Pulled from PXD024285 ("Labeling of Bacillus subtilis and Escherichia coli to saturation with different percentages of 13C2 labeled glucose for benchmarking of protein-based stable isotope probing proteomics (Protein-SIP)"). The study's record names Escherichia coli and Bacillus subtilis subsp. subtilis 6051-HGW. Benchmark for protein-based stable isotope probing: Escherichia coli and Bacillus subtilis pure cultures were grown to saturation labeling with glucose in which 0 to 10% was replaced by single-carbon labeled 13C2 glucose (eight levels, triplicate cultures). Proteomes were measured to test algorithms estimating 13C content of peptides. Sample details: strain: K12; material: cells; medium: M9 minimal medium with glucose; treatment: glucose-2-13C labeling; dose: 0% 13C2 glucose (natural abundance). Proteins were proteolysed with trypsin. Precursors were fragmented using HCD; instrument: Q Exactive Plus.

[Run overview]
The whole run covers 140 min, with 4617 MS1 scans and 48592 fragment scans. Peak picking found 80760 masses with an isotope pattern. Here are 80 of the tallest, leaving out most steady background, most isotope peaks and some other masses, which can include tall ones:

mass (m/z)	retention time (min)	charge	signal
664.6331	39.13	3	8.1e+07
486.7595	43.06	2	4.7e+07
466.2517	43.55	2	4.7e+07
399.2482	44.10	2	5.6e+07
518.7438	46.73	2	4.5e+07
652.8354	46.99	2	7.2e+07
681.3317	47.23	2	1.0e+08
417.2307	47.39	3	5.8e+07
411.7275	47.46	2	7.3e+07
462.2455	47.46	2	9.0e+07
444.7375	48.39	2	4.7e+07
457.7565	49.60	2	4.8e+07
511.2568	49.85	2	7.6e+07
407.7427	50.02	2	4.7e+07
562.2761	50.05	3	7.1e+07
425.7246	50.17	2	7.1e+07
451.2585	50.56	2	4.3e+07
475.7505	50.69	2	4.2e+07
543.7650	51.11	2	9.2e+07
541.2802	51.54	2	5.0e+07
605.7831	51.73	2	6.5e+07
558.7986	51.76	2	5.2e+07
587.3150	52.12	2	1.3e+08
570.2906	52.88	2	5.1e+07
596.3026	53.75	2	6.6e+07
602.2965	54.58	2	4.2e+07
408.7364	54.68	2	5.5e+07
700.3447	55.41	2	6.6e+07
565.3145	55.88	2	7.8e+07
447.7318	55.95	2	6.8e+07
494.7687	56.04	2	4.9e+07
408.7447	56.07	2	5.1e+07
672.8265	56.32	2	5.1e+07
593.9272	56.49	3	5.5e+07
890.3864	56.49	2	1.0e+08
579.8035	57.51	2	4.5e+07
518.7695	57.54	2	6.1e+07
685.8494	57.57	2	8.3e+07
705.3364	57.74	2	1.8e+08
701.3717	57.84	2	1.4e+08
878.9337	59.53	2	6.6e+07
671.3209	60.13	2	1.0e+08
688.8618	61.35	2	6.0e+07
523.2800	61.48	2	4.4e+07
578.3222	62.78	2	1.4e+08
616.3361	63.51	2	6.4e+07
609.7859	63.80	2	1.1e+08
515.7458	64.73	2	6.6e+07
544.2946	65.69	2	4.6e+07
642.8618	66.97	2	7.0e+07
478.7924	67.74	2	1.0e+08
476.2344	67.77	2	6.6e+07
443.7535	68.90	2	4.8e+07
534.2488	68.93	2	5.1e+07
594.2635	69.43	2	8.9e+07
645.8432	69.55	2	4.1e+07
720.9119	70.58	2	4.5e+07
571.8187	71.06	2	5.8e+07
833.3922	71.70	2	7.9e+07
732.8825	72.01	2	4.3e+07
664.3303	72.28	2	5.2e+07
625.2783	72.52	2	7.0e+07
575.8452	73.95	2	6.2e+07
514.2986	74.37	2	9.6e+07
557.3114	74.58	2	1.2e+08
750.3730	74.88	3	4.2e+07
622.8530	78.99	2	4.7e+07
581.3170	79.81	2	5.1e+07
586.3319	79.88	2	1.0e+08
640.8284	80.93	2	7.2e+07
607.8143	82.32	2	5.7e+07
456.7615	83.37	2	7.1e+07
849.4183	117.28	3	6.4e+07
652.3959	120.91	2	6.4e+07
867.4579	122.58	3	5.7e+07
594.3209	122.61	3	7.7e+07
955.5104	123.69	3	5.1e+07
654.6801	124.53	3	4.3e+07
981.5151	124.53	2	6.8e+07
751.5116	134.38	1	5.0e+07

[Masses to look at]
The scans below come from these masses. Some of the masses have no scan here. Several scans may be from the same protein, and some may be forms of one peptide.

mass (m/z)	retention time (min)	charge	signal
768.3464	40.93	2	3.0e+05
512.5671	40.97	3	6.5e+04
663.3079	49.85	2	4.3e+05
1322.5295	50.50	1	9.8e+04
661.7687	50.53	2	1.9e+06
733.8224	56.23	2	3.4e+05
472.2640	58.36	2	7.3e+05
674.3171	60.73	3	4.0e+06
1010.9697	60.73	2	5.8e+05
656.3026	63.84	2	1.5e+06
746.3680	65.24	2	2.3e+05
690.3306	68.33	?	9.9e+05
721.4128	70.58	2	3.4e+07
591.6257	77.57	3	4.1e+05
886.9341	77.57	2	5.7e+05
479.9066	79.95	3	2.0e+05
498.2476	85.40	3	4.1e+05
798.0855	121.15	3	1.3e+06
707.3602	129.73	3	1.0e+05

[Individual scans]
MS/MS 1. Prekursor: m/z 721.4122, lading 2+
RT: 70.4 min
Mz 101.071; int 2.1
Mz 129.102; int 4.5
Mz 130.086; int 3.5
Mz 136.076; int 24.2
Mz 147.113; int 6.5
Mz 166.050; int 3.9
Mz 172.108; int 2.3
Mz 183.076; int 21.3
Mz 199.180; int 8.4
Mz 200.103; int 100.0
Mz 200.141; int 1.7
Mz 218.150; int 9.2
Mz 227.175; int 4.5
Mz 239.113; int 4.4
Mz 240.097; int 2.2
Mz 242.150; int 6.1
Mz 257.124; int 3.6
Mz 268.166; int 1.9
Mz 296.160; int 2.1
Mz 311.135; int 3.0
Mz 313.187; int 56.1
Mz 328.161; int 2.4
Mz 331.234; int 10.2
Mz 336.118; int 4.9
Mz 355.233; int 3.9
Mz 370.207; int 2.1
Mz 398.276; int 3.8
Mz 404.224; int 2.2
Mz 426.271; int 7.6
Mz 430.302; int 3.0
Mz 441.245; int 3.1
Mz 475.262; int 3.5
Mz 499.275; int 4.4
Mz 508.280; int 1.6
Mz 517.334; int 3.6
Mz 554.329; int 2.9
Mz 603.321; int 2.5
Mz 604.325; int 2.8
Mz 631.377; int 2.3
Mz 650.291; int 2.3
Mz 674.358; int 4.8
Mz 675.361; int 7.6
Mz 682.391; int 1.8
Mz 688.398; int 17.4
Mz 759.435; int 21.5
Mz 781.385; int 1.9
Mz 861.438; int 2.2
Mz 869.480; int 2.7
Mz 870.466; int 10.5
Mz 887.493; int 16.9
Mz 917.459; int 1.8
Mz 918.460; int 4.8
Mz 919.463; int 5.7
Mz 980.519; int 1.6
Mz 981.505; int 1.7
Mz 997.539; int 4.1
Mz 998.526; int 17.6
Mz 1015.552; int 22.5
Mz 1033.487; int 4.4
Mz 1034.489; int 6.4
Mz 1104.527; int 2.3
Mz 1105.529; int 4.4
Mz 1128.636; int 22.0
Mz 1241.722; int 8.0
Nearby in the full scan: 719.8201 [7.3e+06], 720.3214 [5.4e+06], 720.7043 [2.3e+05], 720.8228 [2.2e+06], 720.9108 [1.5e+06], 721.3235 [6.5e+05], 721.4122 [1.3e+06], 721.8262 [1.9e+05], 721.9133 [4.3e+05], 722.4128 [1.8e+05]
Assigned peaks: 147.11 [y1+ +K], 218.15 [y2+ +A], 331.23 [y3+ +L], 430.30 [y4+ +V], 517.33 [y5+ +S], 631.38 [y6+ +N], 688.40 [y7+ +G], 759.44 [y8+ +A], 887.49 [y9+ +Q], 1015.55 [y10+ +Q], 508.28 [y10++], 1128.64 [y11+ +I], 1241.72 [y12+ +I], 200.10 [b2+ +AQ], 313.19 [b3+ +I], 426.27 [b4+ +I], 554.33 [b5+ +Q], 682.39 [b6+ +Q], 129.10 [y1-H2O+], 130.09 [y1-NH3+], 200.14 [y2-H2O+], 869.48 [y9-H2O+], 870.47 [y9-NH3+], 997.54 [y10-H2O+], 998.53 [y10-NH3+], 499.28 [y10-H2O++], 183.08 [b2-NH3+], 296.16 [b3-NH3+], 172.11 [a2+], 398.28 [a4+], 199.18 [II-CO internal], 227.18 [II internal], 242.15 [QI internal], 257.12 [QQ internal], 328.16 [QQA internal], 355.23 [QII internal], 370.21 [IQQ internal], 441.25 [IQQA internal], 101.07 [Imm-Q]
ID: AQIIQQAGNSVLAK with an M+1 precursor
Estimated probability: 90%
Apparently also in the isolation window: DGYADGWAQAGTAR [z=2] - 336.12 [b3+], 404.22 [y4+], 475.26 [y5+], 603.32 [y6+], 674.36 [y7+], 917.46 [y9+]

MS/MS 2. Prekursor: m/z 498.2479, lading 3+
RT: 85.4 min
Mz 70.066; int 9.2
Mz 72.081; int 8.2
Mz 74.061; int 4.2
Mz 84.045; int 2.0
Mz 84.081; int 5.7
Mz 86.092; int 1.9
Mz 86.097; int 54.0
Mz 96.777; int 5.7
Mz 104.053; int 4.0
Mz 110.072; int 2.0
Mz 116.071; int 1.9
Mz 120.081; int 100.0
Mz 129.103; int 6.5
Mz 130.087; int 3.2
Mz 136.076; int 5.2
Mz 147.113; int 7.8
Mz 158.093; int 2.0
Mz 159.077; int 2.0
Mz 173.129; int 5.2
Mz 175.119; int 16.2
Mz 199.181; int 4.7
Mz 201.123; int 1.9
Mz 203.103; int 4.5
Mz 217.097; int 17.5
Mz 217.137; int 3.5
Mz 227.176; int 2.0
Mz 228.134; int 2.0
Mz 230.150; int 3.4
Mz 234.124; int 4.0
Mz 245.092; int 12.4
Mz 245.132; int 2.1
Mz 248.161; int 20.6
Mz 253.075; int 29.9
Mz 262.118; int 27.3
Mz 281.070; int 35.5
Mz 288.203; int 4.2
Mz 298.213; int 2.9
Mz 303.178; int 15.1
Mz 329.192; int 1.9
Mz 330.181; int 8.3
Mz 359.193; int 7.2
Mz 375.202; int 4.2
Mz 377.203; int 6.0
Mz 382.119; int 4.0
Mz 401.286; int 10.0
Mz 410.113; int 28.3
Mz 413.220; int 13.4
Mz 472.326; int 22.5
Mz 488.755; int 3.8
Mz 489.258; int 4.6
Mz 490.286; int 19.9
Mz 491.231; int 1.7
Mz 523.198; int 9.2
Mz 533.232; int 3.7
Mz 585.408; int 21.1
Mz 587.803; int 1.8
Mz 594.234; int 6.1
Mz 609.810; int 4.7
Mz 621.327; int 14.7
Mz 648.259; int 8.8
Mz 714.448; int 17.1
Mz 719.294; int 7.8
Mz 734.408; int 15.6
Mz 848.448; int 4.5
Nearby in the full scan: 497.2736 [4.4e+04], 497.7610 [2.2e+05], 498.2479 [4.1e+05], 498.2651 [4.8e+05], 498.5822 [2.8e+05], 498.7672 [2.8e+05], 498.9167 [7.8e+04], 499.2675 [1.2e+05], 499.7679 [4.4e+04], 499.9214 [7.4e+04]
Assigned peaks: 175.12 [y1+ +R], 303.18 [y2+ +Q], 533.23 [y4+ +DD], 648.26 [y5+ +D], 719.29 [y6+ +A], 227.18 [b2+ +II], 298.21 [b3+ +A], 158.09 [y1-NH3+], 199.18 [a2+], 84.05 [Imm-E-H2O], 86.10 [Imm-L/I], 120.08 [Imm-F]
ID: IIASEFLADDDQR
Estimated probability: 99%
Apparently also in the isolation window: FNLMLETK [z=2] - 147.11 [y1+], 248.16 [y2+], 262.12 [b2+], 375.20 [b3+], 377.20 [y3+], 490.29 [y4+], 621.33 [y5+], 734.41 [y6+]

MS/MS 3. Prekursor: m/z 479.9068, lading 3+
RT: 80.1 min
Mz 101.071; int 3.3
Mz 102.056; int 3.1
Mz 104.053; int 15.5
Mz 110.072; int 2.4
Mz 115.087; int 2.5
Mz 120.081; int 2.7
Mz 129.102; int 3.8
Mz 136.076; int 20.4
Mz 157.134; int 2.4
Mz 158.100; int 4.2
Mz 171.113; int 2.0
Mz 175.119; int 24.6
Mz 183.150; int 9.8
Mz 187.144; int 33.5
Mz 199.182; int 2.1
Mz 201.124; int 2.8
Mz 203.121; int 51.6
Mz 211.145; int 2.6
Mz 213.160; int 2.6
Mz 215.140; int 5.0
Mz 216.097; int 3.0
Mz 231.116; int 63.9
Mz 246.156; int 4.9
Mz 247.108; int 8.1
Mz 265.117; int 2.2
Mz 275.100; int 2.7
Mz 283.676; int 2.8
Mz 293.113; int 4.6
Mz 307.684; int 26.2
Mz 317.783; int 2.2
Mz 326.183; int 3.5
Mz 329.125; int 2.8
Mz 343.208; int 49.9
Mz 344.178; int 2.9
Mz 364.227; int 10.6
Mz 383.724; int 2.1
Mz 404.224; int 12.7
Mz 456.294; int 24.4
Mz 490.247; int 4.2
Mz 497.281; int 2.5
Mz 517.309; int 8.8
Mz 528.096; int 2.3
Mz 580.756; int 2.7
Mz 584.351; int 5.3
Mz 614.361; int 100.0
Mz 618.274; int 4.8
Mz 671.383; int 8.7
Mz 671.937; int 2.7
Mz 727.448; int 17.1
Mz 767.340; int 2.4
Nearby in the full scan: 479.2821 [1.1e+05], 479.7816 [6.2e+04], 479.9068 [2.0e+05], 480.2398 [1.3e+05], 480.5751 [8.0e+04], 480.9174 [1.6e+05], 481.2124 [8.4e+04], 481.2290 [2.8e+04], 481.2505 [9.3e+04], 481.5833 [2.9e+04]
Assigned peaks: 175.12 [y1+ +R], 246.16 [y2+ +A], 343.21 [y3+ +P], 456.29 [y4+ +L], 584.35 [y5+ +Q], 671.38 [y6+ +S], 215.14 [b2+ +TL], 344.18 [b3+ +E], 326.18 [y3-NH3+], 618.27 [b5-H2O+], 187.14 [a2+], 101.07 [Imm-Q], 102.06 [Imm-E], 104.05 [Imm-M], 136.08 [Imm-Y]
ID: TLEYEMSQLPAR
Estimated probability: 99%

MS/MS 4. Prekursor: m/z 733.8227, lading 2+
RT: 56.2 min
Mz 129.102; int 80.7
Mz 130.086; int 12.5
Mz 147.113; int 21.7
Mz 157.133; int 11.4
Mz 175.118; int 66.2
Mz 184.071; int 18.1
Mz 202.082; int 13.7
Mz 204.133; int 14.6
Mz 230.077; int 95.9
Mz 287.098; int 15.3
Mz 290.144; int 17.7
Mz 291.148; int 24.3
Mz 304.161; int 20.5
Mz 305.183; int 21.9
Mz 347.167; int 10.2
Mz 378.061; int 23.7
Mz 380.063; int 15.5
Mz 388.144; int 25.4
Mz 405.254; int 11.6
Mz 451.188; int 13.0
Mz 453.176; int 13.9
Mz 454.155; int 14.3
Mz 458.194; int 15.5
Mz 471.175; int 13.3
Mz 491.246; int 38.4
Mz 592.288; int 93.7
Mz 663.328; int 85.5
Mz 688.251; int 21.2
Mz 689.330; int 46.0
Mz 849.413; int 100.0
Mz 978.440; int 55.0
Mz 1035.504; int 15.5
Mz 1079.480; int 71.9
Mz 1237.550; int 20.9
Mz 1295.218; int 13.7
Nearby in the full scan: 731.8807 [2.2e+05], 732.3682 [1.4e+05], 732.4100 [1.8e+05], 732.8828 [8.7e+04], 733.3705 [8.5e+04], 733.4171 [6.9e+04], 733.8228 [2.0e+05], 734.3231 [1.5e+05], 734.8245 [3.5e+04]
Assigned peaks: 147.11 [y1+ +K], 204.13 [y2+ +G], 305.18 [y3+ +T], 491.25 [y5+ +GE], 592.29 [y6+ +T], 663.33 [y7+ +A], 849.41 [y8+ +W], 978.44 [y9+ +E], 1079.48 [y10+ +T], 1237.55 [y12+ +GT], 230.08 [b2+ +ND], 287.10 [b3+ +G], 388.14 [b4+ +T], 129.10 [y1-H2O+], 130.09 [y1-NH3+], 471.18 [b5-H2O+], 202.08 [a2+]
ID: NDGTTEWATGETGK
Estimated probability: 99%

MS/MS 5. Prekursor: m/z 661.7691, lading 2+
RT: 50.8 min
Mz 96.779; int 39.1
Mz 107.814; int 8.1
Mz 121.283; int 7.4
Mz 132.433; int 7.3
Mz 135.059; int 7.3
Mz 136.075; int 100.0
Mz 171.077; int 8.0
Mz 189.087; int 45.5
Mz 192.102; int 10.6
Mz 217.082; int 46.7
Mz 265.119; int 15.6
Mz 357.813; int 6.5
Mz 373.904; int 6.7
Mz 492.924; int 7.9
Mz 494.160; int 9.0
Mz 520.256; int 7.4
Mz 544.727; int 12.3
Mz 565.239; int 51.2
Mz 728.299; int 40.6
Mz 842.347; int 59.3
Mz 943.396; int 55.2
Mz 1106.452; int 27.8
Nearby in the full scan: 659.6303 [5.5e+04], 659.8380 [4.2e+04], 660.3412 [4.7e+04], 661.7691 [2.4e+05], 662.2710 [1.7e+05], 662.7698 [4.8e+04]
Assigned peaks: 565.24 [y4+], 728.30 [y5+ +Y], 842.35 [y6+ +N], 943.40 [y7+ +T], 1106.45 [y8+ +Y], 217.08 [b2+ +SE], 544.73 [y8-H2O++], 189.09 [a2+], 265.12 [YT internal], 136.08 [Imm-Y]
ID: SEYTNYTC(cam)ER
Estimated probability: 99%

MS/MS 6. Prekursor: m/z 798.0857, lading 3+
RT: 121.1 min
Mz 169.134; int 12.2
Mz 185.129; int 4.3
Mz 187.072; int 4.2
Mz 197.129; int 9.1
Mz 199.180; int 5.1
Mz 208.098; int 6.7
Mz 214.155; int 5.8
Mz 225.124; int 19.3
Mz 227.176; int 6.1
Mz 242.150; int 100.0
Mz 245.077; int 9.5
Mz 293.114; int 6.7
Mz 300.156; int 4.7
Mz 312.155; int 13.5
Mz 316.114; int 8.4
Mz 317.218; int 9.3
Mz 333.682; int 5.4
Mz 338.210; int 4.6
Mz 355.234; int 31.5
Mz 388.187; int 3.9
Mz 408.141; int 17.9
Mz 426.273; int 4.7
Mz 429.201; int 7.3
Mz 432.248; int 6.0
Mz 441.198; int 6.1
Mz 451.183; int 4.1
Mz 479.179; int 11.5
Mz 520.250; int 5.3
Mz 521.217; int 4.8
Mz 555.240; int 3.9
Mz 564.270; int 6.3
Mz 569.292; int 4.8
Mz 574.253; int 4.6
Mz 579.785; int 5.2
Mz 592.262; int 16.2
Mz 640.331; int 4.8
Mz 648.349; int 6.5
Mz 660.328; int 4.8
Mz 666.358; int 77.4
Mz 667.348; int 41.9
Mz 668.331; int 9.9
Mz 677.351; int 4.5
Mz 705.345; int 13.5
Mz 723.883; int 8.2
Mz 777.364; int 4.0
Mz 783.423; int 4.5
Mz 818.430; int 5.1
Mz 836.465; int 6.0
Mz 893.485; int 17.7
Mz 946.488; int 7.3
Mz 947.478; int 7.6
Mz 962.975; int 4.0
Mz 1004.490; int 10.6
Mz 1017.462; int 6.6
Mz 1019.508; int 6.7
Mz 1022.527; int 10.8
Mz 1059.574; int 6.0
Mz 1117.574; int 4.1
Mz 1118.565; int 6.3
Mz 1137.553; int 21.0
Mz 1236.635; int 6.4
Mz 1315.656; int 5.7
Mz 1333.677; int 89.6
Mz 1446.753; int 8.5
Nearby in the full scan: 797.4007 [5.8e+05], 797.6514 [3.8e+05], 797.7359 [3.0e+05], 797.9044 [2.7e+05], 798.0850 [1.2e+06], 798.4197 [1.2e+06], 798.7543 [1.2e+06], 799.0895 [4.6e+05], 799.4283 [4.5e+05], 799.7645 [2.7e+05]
Assigned peaks: 317.22 [y3+ +GLK], 432.25 [y4+ +D], 666.36 [y6+ +PH], 333.68 [y6++], 836.47 [y8+ +GI], 893.49 [y9+ +G], 1022.53 [y10+ +E], 1137.55 [y11+ +D], 1236.64 [y12+ +V], 1333.68 [y13+ +P], 667.35 [y13++], 1446.75 [y14+ +L], 723.88 [y14++], 962.98 [y18++], 1019.51 [y19++ +L], 242.15 [b2+ +LQ], 355.23 [b3+ +I], 783.42 [b7+], 946.49 [b8+ +Y], 1059.57 [b9+ +L], 648.35 [y6-H2O+], 1315.66 [y13-H2O+], 225.12 [b2-NH3+], 338.21 [b3-NH3+], 214.16 [a2+], 169.13 [PV-CO internal], 185.13 [LA internal], 187.07 [AD internal], 197.13 [PV internal], 199.18 [IL-CO internal], 227.18 [IL internal], 245.08 [DE internal], 293.11 [EY internal], 300.16 [LAD internal], 312.16 [PVD internal], 316.11 [ADE internal], 408.14 [DEY internal], 426.27 [QILA internal], 429.20 [LADE internal], 441.20 [PVDE internal], 479.18 [ADEY internal], 520.25 [PHDGL internal], 555.24 [PVDEGG internal]
ID: LQILADEYLPVDEGGIPHDGLK
Estimated probability: 99%

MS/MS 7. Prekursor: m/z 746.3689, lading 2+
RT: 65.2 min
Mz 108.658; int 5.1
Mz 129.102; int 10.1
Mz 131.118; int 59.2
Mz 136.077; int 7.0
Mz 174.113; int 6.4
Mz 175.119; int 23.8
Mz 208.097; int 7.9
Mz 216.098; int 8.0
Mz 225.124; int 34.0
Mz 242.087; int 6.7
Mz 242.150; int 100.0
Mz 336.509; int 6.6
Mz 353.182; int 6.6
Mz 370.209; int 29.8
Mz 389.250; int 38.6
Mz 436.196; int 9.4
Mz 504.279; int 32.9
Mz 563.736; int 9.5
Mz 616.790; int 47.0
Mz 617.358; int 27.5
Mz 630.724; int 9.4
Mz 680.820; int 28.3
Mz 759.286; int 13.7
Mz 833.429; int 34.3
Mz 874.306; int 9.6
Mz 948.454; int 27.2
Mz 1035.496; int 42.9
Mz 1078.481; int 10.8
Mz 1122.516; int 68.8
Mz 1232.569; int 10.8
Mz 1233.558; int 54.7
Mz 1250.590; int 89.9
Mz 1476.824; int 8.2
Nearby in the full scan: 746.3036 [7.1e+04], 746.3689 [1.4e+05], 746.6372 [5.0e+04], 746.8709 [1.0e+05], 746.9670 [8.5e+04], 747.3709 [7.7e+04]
Assigned peaks: 175.12 [y1+ +R], 389.25 [y3+ +TL], 504.28 [y4+ +D], 617.36 [y5+ +L], 833.43 [y7+ +SE], 948.45 [y8+ +D], 1035.50 [y9+ +S], 1122.52 [y10+ +S], 1250.59 [y11+ +Q], 242.15 [b2+ +LQ], 370.21 [b3+ +Q], 1232.57 [y11-H2O+], 1233.56 [y11-NH3+], 616.79 [y11-H2O++], 680.82 [y12-H2O++], 225.12 [b2-NH3+], 353.18 [b3-NH3+], 216.10 [QS internal]
ID: LQQSSDSELDTLR
Estimated probability: 99%

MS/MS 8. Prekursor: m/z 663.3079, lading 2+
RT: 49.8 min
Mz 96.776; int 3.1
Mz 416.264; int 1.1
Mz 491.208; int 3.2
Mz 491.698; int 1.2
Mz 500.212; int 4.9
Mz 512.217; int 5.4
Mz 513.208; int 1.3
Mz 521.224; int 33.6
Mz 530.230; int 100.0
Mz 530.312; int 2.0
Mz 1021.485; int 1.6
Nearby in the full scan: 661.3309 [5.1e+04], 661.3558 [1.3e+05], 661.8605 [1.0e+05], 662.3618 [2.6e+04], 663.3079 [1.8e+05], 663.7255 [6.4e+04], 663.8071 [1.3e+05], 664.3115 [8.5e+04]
Assigned peaks: no ion series assigned
ID: no reliable match

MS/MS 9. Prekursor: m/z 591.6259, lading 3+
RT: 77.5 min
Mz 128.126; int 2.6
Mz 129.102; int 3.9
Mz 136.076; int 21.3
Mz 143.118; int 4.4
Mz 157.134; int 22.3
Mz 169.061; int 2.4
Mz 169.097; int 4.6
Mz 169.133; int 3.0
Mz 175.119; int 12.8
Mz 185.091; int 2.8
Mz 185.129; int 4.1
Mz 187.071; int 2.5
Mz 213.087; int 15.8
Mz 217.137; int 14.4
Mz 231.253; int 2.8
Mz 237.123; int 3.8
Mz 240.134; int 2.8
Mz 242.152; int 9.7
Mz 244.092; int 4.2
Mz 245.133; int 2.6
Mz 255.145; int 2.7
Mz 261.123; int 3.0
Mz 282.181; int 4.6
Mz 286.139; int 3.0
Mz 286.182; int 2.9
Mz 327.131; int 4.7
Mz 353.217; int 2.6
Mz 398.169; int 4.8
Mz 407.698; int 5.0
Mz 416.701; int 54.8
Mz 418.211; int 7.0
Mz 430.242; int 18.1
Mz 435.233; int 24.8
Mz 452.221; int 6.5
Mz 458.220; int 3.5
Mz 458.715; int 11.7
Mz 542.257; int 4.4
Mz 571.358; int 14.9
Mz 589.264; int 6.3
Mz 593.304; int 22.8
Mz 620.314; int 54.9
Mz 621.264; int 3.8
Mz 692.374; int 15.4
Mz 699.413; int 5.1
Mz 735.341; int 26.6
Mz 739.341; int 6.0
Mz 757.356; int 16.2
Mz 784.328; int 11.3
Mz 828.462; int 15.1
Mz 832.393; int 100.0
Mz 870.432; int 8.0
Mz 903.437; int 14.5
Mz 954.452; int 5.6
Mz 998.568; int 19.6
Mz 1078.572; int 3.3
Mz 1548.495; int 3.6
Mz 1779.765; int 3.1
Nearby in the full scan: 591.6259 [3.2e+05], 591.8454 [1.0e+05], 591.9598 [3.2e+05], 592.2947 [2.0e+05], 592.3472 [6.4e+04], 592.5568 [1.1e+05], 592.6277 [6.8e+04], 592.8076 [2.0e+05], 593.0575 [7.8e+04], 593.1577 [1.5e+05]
Assigned peaks: 175.12 [y1+ +R], 435.23 [y3+ +PY], 620.31 [y5+ +GQ], 735.34 [y6+ +D], 832.39 [y7+ +P], 416.70 [y7++], 903.44 [y8+ +A], 452.22 [y8++], 245.13 [b2+ +ML], 589.26 [b5+ +NET], 757.36 [b7+ +PA], 870.43 [b8+ +L], 418.21 [y3-NH3+], 407.70 [y7-H2O++], 739.34 [b7-H2O+], 217.14 [a2+], 169.10 [PA internal], 185.09 [PD-CO internal], 213.09 [PD internal], 244.09 [NE internal], 261.12 [PY internal], 282.18 [PAL internal], 353.22 [PALA internal], 398.17 [PDGQ internal], 136.08 [Imm-Y]
ID: MLNETPALAPDGQPYR
Estimated probability: 99%
Apparently also in the isolation window: AIGIEQPSLVR [z=2] - 185.13 [b2+], 242.15 [b3+], 571.36 [y5+], 699.41 [y6+], 828.46 [y7+], 998.57 [y9+]

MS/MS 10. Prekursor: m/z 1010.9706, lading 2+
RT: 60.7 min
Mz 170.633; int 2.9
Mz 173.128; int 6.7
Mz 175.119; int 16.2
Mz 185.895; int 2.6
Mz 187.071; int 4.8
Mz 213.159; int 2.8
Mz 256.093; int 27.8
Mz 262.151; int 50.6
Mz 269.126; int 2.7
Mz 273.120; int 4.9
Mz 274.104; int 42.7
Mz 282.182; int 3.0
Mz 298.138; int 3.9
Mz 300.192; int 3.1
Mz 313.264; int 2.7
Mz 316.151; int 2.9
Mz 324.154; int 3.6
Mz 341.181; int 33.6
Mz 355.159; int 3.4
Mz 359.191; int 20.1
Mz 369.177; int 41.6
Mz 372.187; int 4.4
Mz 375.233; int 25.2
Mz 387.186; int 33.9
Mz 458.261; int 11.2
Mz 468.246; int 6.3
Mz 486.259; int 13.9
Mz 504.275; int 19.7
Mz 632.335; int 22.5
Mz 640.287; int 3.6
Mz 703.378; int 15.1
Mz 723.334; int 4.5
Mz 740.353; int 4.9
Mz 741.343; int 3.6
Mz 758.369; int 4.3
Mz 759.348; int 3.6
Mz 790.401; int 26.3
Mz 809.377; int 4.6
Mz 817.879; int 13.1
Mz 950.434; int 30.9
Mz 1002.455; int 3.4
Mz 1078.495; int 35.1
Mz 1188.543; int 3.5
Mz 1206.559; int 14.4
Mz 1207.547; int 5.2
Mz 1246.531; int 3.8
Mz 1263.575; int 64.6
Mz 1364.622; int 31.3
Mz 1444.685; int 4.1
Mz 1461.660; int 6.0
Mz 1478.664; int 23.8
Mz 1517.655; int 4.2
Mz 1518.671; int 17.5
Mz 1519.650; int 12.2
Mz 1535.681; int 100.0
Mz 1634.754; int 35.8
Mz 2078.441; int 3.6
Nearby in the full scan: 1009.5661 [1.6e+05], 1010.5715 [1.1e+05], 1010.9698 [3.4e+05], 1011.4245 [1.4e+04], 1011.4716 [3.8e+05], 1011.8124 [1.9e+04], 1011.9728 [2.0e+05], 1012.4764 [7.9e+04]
Assigned peaks: 175.12 [y1+ +R], 262.15 [y2+ +S], 375.23 [y3+ +I], 504.28 [y4+ +E], 632.34 [y5+ +Q], 703.38 [y6+ +A], 790.40 [y7+ +S], 950.43 [y8+ +C(cam)], 1078.50 [y9+ +Q], 1206.56 [y10+ +Q], 1263.58 [y11+ +G], 1364.62 [y12+ +T], 1478.66 [y13+ +N], 1535.68 [y14+ +G], 1634.75 [y15+ +V], 817.88 [y15++], 187.07 [b2+ +AD], 274.10 [b3+ +S], 387.19 [b4+ +I], 486.26 [b5+ +V], 758.37 [b8+ +GNT], 1517.66 [b15+], 1188.54 [y10-H2O+], 1518.67 [y14-NH3+], 759.35 [y14-H2O++], 809.38 [y15-NH3++], 256.09 [b3-H2O+], 369.18 [b4-H2O+], 468.25 [b5-H2O+], 640.29 [b7-NH3+], 740.35 [b8-H2O+], 741.34 [b8-NH3+], 359.19 [a4+], 458.26 [a5+], 1002.46 [parent-NH3++], 213.16 [IV internal], 273.12 [GNT internal], 282.18 [SIV-H2O internal], 298.14 [DSI-H2O internal], 300.19 [SIV internal], 316.15 [DSI internal], 372.19 [VGNT internal]
ID: ADSIVGNTGQQC(cam)SAQEISR
Estimated probability: 99%

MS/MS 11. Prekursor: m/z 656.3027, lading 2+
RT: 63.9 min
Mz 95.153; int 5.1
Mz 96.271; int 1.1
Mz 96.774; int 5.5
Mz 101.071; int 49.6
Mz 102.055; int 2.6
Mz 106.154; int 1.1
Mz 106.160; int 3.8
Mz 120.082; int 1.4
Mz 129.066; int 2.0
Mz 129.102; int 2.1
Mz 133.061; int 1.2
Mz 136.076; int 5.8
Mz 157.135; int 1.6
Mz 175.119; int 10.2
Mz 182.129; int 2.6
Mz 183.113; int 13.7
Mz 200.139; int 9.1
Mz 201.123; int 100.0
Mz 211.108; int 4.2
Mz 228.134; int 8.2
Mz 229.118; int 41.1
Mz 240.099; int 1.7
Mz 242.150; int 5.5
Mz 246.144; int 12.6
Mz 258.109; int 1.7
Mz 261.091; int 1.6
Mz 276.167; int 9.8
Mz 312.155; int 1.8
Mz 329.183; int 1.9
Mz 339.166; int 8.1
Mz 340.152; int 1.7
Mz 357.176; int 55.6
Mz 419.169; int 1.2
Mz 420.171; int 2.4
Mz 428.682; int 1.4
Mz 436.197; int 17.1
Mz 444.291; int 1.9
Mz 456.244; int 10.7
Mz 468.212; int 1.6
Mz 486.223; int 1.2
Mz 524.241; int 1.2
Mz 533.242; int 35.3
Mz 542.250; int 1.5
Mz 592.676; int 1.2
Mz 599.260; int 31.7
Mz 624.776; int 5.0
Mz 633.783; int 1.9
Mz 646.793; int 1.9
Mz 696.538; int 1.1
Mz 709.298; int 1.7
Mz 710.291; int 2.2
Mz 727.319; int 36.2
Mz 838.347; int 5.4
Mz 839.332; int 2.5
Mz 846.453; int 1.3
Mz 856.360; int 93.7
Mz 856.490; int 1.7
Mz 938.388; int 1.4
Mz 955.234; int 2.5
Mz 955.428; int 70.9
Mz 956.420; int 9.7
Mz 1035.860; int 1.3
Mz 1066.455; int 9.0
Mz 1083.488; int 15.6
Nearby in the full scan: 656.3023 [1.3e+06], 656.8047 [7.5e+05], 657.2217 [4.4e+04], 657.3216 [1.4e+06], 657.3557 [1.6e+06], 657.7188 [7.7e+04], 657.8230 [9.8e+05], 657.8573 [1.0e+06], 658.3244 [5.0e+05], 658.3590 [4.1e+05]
Assigned peaks: 175.12 [y1+ +R], 276.17 [y2+ +T], 436.20 [y3+ +C(cam)], 599.26 [y4+ +Y], 727.32 [y5+ +Q], 856.36 [y6+ +E], 428.68 [y6++], 955.43 [y7+ +V], 1083.49 [y8+ +Q], 542.25 [y8++], 229.12 [b2+ +DL], 357.18 [b3+ +Q], 456.24 [b4+ +V], 419.17 [y3-NH3+], 710.29 [y5-NH3+], 838.35 [y6-H2O+], 839.33 [y6-NH3+], 420.17 [y6-NH3++], 1066.46 [y8-NH3+], 533.24 [y8-H2O++], 211.11 [b2-H2O+], 339.17 [b3-H2O+], 340.15 [b3-NH3+], 201.12 [a2+], 329.18 [a3+], 200.14 [QV-CO internal], 228.13 [QV internal], 240.10 [EQ-H2O internal], 242.15 [LQ internal], 258.11 [EQ internal], 101.07 [Imm-Q], 102.06 [Imm-E], 136.08 [Imm-Y]
ID: DLQVEQYC(cam)TR
Estimated probability: 99%

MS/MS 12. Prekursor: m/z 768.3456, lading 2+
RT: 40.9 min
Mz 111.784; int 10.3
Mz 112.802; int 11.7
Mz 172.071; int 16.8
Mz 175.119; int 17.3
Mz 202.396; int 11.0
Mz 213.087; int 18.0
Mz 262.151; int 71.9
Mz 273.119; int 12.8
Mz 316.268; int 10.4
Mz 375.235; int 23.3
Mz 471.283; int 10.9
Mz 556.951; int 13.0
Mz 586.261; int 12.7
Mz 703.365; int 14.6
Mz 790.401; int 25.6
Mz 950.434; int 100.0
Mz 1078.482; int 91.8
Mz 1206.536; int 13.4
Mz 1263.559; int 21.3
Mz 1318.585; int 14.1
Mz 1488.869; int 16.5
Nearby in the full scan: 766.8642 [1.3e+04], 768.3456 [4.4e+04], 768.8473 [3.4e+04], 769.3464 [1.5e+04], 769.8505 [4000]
Against scan 10, this peptide measures about 485.25 Da lighter. Recurring here: that scan's y2+, y3+, y6+, y7+, y8+, y9+, y10+ and y11+. Shifted by that mass: that scan's b8+ to 273.12 (b3+ here).
Assigned peaks: 175.12 [y1+ +R], 262.15 [y2+ +S], 375.24 [y3+ +I], 703.37 [y6+ +AQE], 790.40 [y7+ +S], 950.43 [y8+ +C(cam)], 1078.48 [y9+ +Q], 1206.54 [y10+ +Q], 1263.56 [y11+ +G], 172.07 [b2+ +GN], 273.12 [b3+ +T], 586.26 [b6+ +GQQ]
ID: GNTGQQC(cam)SAQEISR
Estimated probability: 99%

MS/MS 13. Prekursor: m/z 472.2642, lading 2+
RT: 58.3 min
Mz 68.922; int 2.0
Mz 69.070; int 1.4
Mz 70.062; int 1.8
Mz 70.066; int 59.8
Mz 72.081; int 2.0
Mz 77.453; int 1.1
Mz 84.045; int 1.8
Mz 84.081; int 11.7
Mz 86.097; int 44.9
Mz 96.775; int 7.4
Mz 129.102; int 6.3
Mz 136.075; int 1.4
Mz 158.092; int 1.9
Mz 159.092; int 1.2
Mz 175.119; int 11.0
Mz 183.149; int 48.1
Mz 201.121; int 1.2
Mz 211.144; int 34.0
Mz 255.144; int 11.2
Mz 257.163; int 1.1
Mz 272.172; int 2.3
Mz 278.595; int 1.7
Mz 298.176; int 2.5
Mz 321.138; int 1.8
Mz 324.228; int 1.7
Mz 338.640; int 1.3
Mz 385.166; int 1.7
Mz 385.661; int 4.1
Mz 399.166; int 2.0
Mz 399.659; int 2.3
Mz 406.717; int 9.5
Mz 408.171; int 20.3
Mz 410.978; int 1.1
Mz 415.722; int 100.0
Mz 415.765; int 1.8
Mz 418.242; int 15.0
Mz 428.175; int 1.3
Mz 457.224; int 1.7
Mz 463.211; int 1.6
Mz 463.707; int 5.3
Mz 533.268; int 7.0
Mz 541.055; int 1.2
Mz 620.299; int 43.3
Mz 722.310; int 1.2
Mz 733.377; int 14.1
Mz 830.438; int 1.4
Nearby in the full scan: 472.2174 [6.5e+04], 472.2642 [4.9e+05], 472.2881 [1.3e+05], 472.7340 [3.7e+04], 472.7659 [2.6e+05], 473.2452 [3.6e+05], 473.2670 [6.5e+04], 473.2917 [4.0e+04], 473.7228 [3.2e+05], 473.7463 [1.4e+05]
Assigned peaks: 175.12 [y1+ +R], 418.24 [y4+ +GSV], 533.27 [y5+ +D], 620.30 [y6+ +S], 733.38 [y7+ +L], 830.44 [y8+ +P], 415.72 [y8++], 211.14 [b2+ +IP], 324.23 [b3+ +L], 158.09 [y1-NH3+], 257.16 [y2-NH3+], 406.72 [y8-H2O++], 183.15 [a2+], 201.12 [LS internal], 298.18 [PLS internal], 70.07 [Imm-P], 72.08 [Imm-V], 86.10 [Imm-L/I]
ID: IPLSDGSVR
Estimated probability: 99%

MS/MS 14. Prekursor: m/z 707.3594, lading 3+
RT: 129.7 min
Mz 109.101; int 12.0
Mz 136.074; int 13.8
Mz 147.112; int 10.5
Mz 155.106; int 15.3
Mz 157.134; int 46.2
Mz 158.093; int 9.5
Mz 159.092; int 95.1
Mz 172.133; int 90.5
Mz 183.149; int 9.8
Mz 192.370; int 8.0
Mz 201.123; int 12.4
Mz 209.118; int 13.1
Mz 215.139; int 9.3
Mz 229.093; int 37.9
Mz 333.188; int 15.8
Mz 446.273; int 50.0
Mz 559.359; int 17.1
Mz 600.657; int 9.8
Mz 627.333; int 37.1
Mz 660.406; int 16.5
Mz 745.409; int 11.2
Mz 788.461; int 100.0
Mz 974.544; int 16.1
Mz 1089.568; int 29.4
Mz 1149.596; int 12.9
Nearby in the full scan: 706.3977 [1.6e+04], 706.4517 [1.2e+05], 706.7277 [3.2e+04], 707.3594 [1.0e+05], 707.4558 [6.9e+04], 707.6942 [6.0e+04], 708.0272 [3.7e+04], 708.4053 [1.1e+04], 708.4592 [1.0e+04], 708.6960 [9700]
Assigned peaks: 333.19 [y3+ +SAR], 446.27 [y4+ +L], 559.36 [y5+ +L], 660.41 [y6+ +T], 788.46 [y8+ +GA], 974.54 [y9+ +W], 1089.57 [y10+ +D], 229.09 [b2+ +NN], 158.09 [y1-NH3+], 201.12 [VT internal], 215.14 [TL internal], 159.09 [Imm-W]
ID: NNAGMVVTLMDWGATLLSAR
Estimated probability: 90%

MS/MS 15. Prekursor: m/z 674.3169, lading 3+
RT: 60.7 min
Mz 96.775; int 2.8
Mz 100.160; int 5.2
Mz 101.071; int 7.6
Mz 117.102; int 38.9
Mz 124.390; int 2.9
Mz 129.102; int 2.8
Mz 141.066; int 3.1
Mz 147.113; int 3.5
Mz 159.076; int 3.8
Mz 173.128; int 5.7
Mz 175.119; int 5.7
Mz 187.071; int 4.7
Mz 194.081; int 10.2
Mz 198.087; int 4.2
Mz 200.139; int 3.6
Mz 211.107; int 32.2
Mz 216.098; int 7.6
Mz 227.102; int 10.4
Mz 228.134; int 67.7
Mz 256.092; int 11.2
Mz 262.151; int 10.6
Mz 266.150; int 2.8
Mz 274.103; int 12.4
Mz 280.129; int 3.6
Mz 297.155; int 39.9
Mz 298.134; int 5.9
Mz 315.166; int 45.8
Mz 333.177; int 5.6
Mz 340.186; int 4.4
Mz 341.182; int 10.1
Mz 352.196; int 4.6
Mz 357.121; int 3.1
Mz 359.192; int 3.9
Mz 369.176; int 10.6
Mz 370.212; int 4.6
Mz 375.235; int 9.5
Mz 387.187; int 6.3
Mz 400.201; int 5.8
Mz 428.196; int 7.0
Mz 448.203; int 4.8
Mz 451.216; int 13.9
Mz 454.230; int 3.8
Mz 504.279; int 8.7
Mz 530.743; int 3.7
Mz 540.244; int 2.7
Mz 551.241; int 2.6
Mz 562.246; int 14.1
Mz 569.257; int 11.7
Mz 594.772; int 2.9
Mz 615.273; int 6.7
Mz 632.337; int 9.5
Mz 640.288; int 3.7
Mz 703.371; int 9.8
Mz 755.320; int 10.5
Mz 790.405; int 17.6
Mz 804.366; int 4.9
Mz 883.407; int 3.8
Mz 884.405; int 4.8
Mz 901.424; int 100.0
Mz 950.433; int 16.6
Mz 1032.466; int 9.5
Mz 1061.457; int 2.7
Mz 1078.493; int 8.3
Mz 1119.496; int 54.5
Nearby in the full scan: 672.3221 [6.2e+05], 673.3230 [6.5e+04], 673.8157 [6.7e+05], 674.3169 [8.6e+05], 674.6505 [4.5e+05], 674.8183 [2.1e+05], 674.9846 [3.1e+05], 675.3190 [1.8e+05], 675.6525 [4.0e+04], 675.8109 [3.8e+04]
Same neutral mass as scan 10, at another charge and at about the same time. The peaks in common include that scan's y2+, y3+, y4+, y5+, y6+, y7+, y8+ and y9+.
Assigned peaks: 175.12 [y1+ +R], 262.15 [y2+ +S], 375.24 [y3+ +I], 504.28 [y4+ +E], 632.34 [y5+ +Q], 703.37 [y6+ +A], 790.41 [y7+ +S], 950.43 [y8+ +C(cam)], 1078.49 [y9+ +Q], 187.07 [b2+ +AD], 274.10 [b3+ +S], 387.19 [b4+ +I], 1061.46 [y9-NH3+], 530.74 [y9-H2O++], 594.77 [y10-H2O++], 256.09 [b3-H2O+], 369.18 [b4-H2O+], 640.29 [b7-NH3+], 159.08 [a2+], 359.19 [a4+], 101.07 [Imm-Q]
ID: ADSIVGNTGQQC(cam)SAQEISR
Estimated probability: 99%
Apparently also in the isolation window: VQSMPEINDADK [z=2] - 147.11 [y1+], 228.13 [b2+], 315.17 [b3+], 333.18 [y3+], 448.20 [y4+], 562.25 [y5+], 901.42 [y8+], 1032.47 [y9+], 1119.50 [y10+]

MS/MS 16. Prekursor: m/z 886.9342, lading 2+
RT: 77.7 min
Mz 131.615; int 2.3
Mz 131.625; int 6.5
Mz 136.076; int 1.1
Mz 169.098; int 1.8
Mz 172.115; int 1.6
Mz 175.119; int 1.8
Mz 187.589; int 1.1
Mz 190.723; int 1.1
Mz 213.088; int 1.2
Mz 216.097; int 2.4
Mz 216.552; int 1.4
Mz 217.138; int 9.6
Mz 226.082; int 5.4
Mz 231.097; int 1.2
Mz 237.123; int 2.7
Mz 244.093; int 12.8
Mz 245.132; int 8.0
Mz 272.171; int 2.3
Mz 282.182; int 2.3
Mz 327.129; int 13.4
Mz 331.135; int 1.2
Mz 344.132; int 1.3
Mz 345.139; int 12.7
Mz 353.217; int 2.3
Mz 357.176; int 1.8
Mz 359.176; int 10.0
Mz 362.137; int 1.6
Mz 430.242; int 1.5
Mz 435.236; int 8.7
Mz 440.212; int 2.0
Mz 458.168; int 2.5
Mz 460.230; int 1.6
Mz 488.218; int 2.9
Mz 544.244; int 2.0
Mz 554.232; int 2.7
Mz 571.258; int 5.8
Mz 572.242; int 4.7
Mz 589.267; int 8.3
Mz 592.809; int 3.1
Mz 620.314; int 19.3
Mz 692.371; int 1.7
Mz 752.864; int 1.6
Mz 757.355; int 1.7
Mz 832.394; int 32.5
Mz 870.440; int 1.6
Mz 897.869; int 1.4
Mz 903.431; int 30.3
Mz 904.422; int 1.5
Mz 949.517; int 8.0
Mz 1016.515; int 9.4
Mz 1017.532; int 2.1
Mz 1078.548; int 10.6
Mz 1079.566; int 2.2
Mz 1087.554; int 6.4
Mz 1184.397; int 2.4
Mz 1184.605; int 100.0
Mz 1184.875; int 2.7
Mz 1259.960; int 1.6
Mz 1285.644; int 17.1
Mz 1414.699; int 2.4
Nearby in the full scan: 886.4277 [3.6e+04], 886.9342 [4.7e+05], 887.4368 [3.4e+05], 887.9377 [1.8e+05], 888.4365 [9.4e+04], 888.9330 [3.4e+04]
Same neutral mass as scan 9, in a different charge state and at about the same time. Shared peaks include scan 9's b5+, b7+, b8+, y1+, y3+, y5+, y7+ and y8+.
Assigned peaks: 175.12 [y1+ +R], 435.24 [y3+ +PY], 620.31 [y5+ +GQ], 832.39 [y7+ +PD], 903.43 [y8+ +A], 1016.52 [y9+ +L], 1087.55 [y10+ +A], 1184.61 [y11+ +P], 592.81 [y11++], 1285.64 [y12+ +T], 1414.70 [y13+ +E], 245.13 [b2+ +ML], 359.18 [b3+ +N], 488.22 [b4+ +E], 589.27 [b5+ +T], 757.36 [b7+ +PA], 870.44 [b8+ +L], 571.26 [b5-H2O+], 572.24 [b5-NH3+], 217.14 [a2+], 169.10 [PA internal], 213.09 [PD internal], 216.10 [NE-CO internal], 226.08 [NE-H2O internal], 231.10 [ET internal], 244.09 [NE internal], 282.18 [PAL internal], 327.13 [NET-H2O internal], 345.14 [NET internal], 353.22 [PALA internal], 357.18 [LNE internal], 136.08 [Imm-Y]
ID: MLNETPALAPDGQPYR
Estimated probability: 99%
Apparently also in the isolation window: TYDTNVEGSIVYGTPR [z=2] - 272.17 [y2+], 430.24 [y4+], 692.37 [y6+], 949.52 [y9+], 1078.55 [y10+]

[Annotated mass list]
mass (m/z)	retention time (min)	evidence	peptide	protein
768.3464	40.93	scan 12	GNTGQQC(cam)SAQEISR	traN
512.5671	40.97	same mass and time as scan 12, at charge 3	GNTGQQC(cam)SAQEISR	traN
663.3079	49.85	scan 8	unlabelled	-
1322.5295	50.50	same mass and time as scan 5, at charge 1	SEYTNYTC(cam)ER	traN
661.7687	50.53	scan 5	SEYTNYTC(cam)ER	traN
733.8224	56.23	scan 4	NDGTTEWATGETGK	traN
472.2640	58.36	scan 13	IPLSDGSVR	galM
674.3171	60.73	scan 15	ADSIVGNTGQQC(cam)SAQEISR	traN
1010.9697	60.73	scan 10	ADSIVGNTGQQC(cam)SAQEISR	traN
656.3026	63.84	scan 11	DLQVEQYC(cam)TR	traN
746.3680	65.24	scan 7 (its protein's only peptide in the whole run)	LQQSSDSELDTLR	qseG (rests on one peptide)
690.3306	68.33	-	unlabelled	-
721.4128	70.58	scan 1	AQIIQQAGNSVLAK with an M+1 precursor	fliC
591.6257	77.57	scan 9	MLNETPALAPDGQPYR	galM
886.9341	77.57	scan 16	MLNETPALAPDGQPYR	galM
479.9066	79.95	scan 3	TLEYEMSQLPAR	traN
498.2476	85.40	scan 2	IIASEFLADDDQR	galM
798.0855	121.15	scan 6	LQILADEYLPVDEGGIPHDGLK	galM
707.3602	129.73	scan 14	NNAGMVVTLMDWGATLLSAR	galM

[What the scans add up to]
- Scans 2, 6, 9, 13, 14 and 16: 5 peptides of Aldose 1-epimerase (galM, P0A9C3). These scans cover residues 1-16, 22-50, 192-213 and 227-239 of its 346 residues.
- Scans 3, 4, 5, 10, 11, 12 and 15: 6 peptides of Mating pair stabilization protein TraN (traN, P24082). These scans cover residues 77-90, 121-159 and 175-186 of its 602 residues.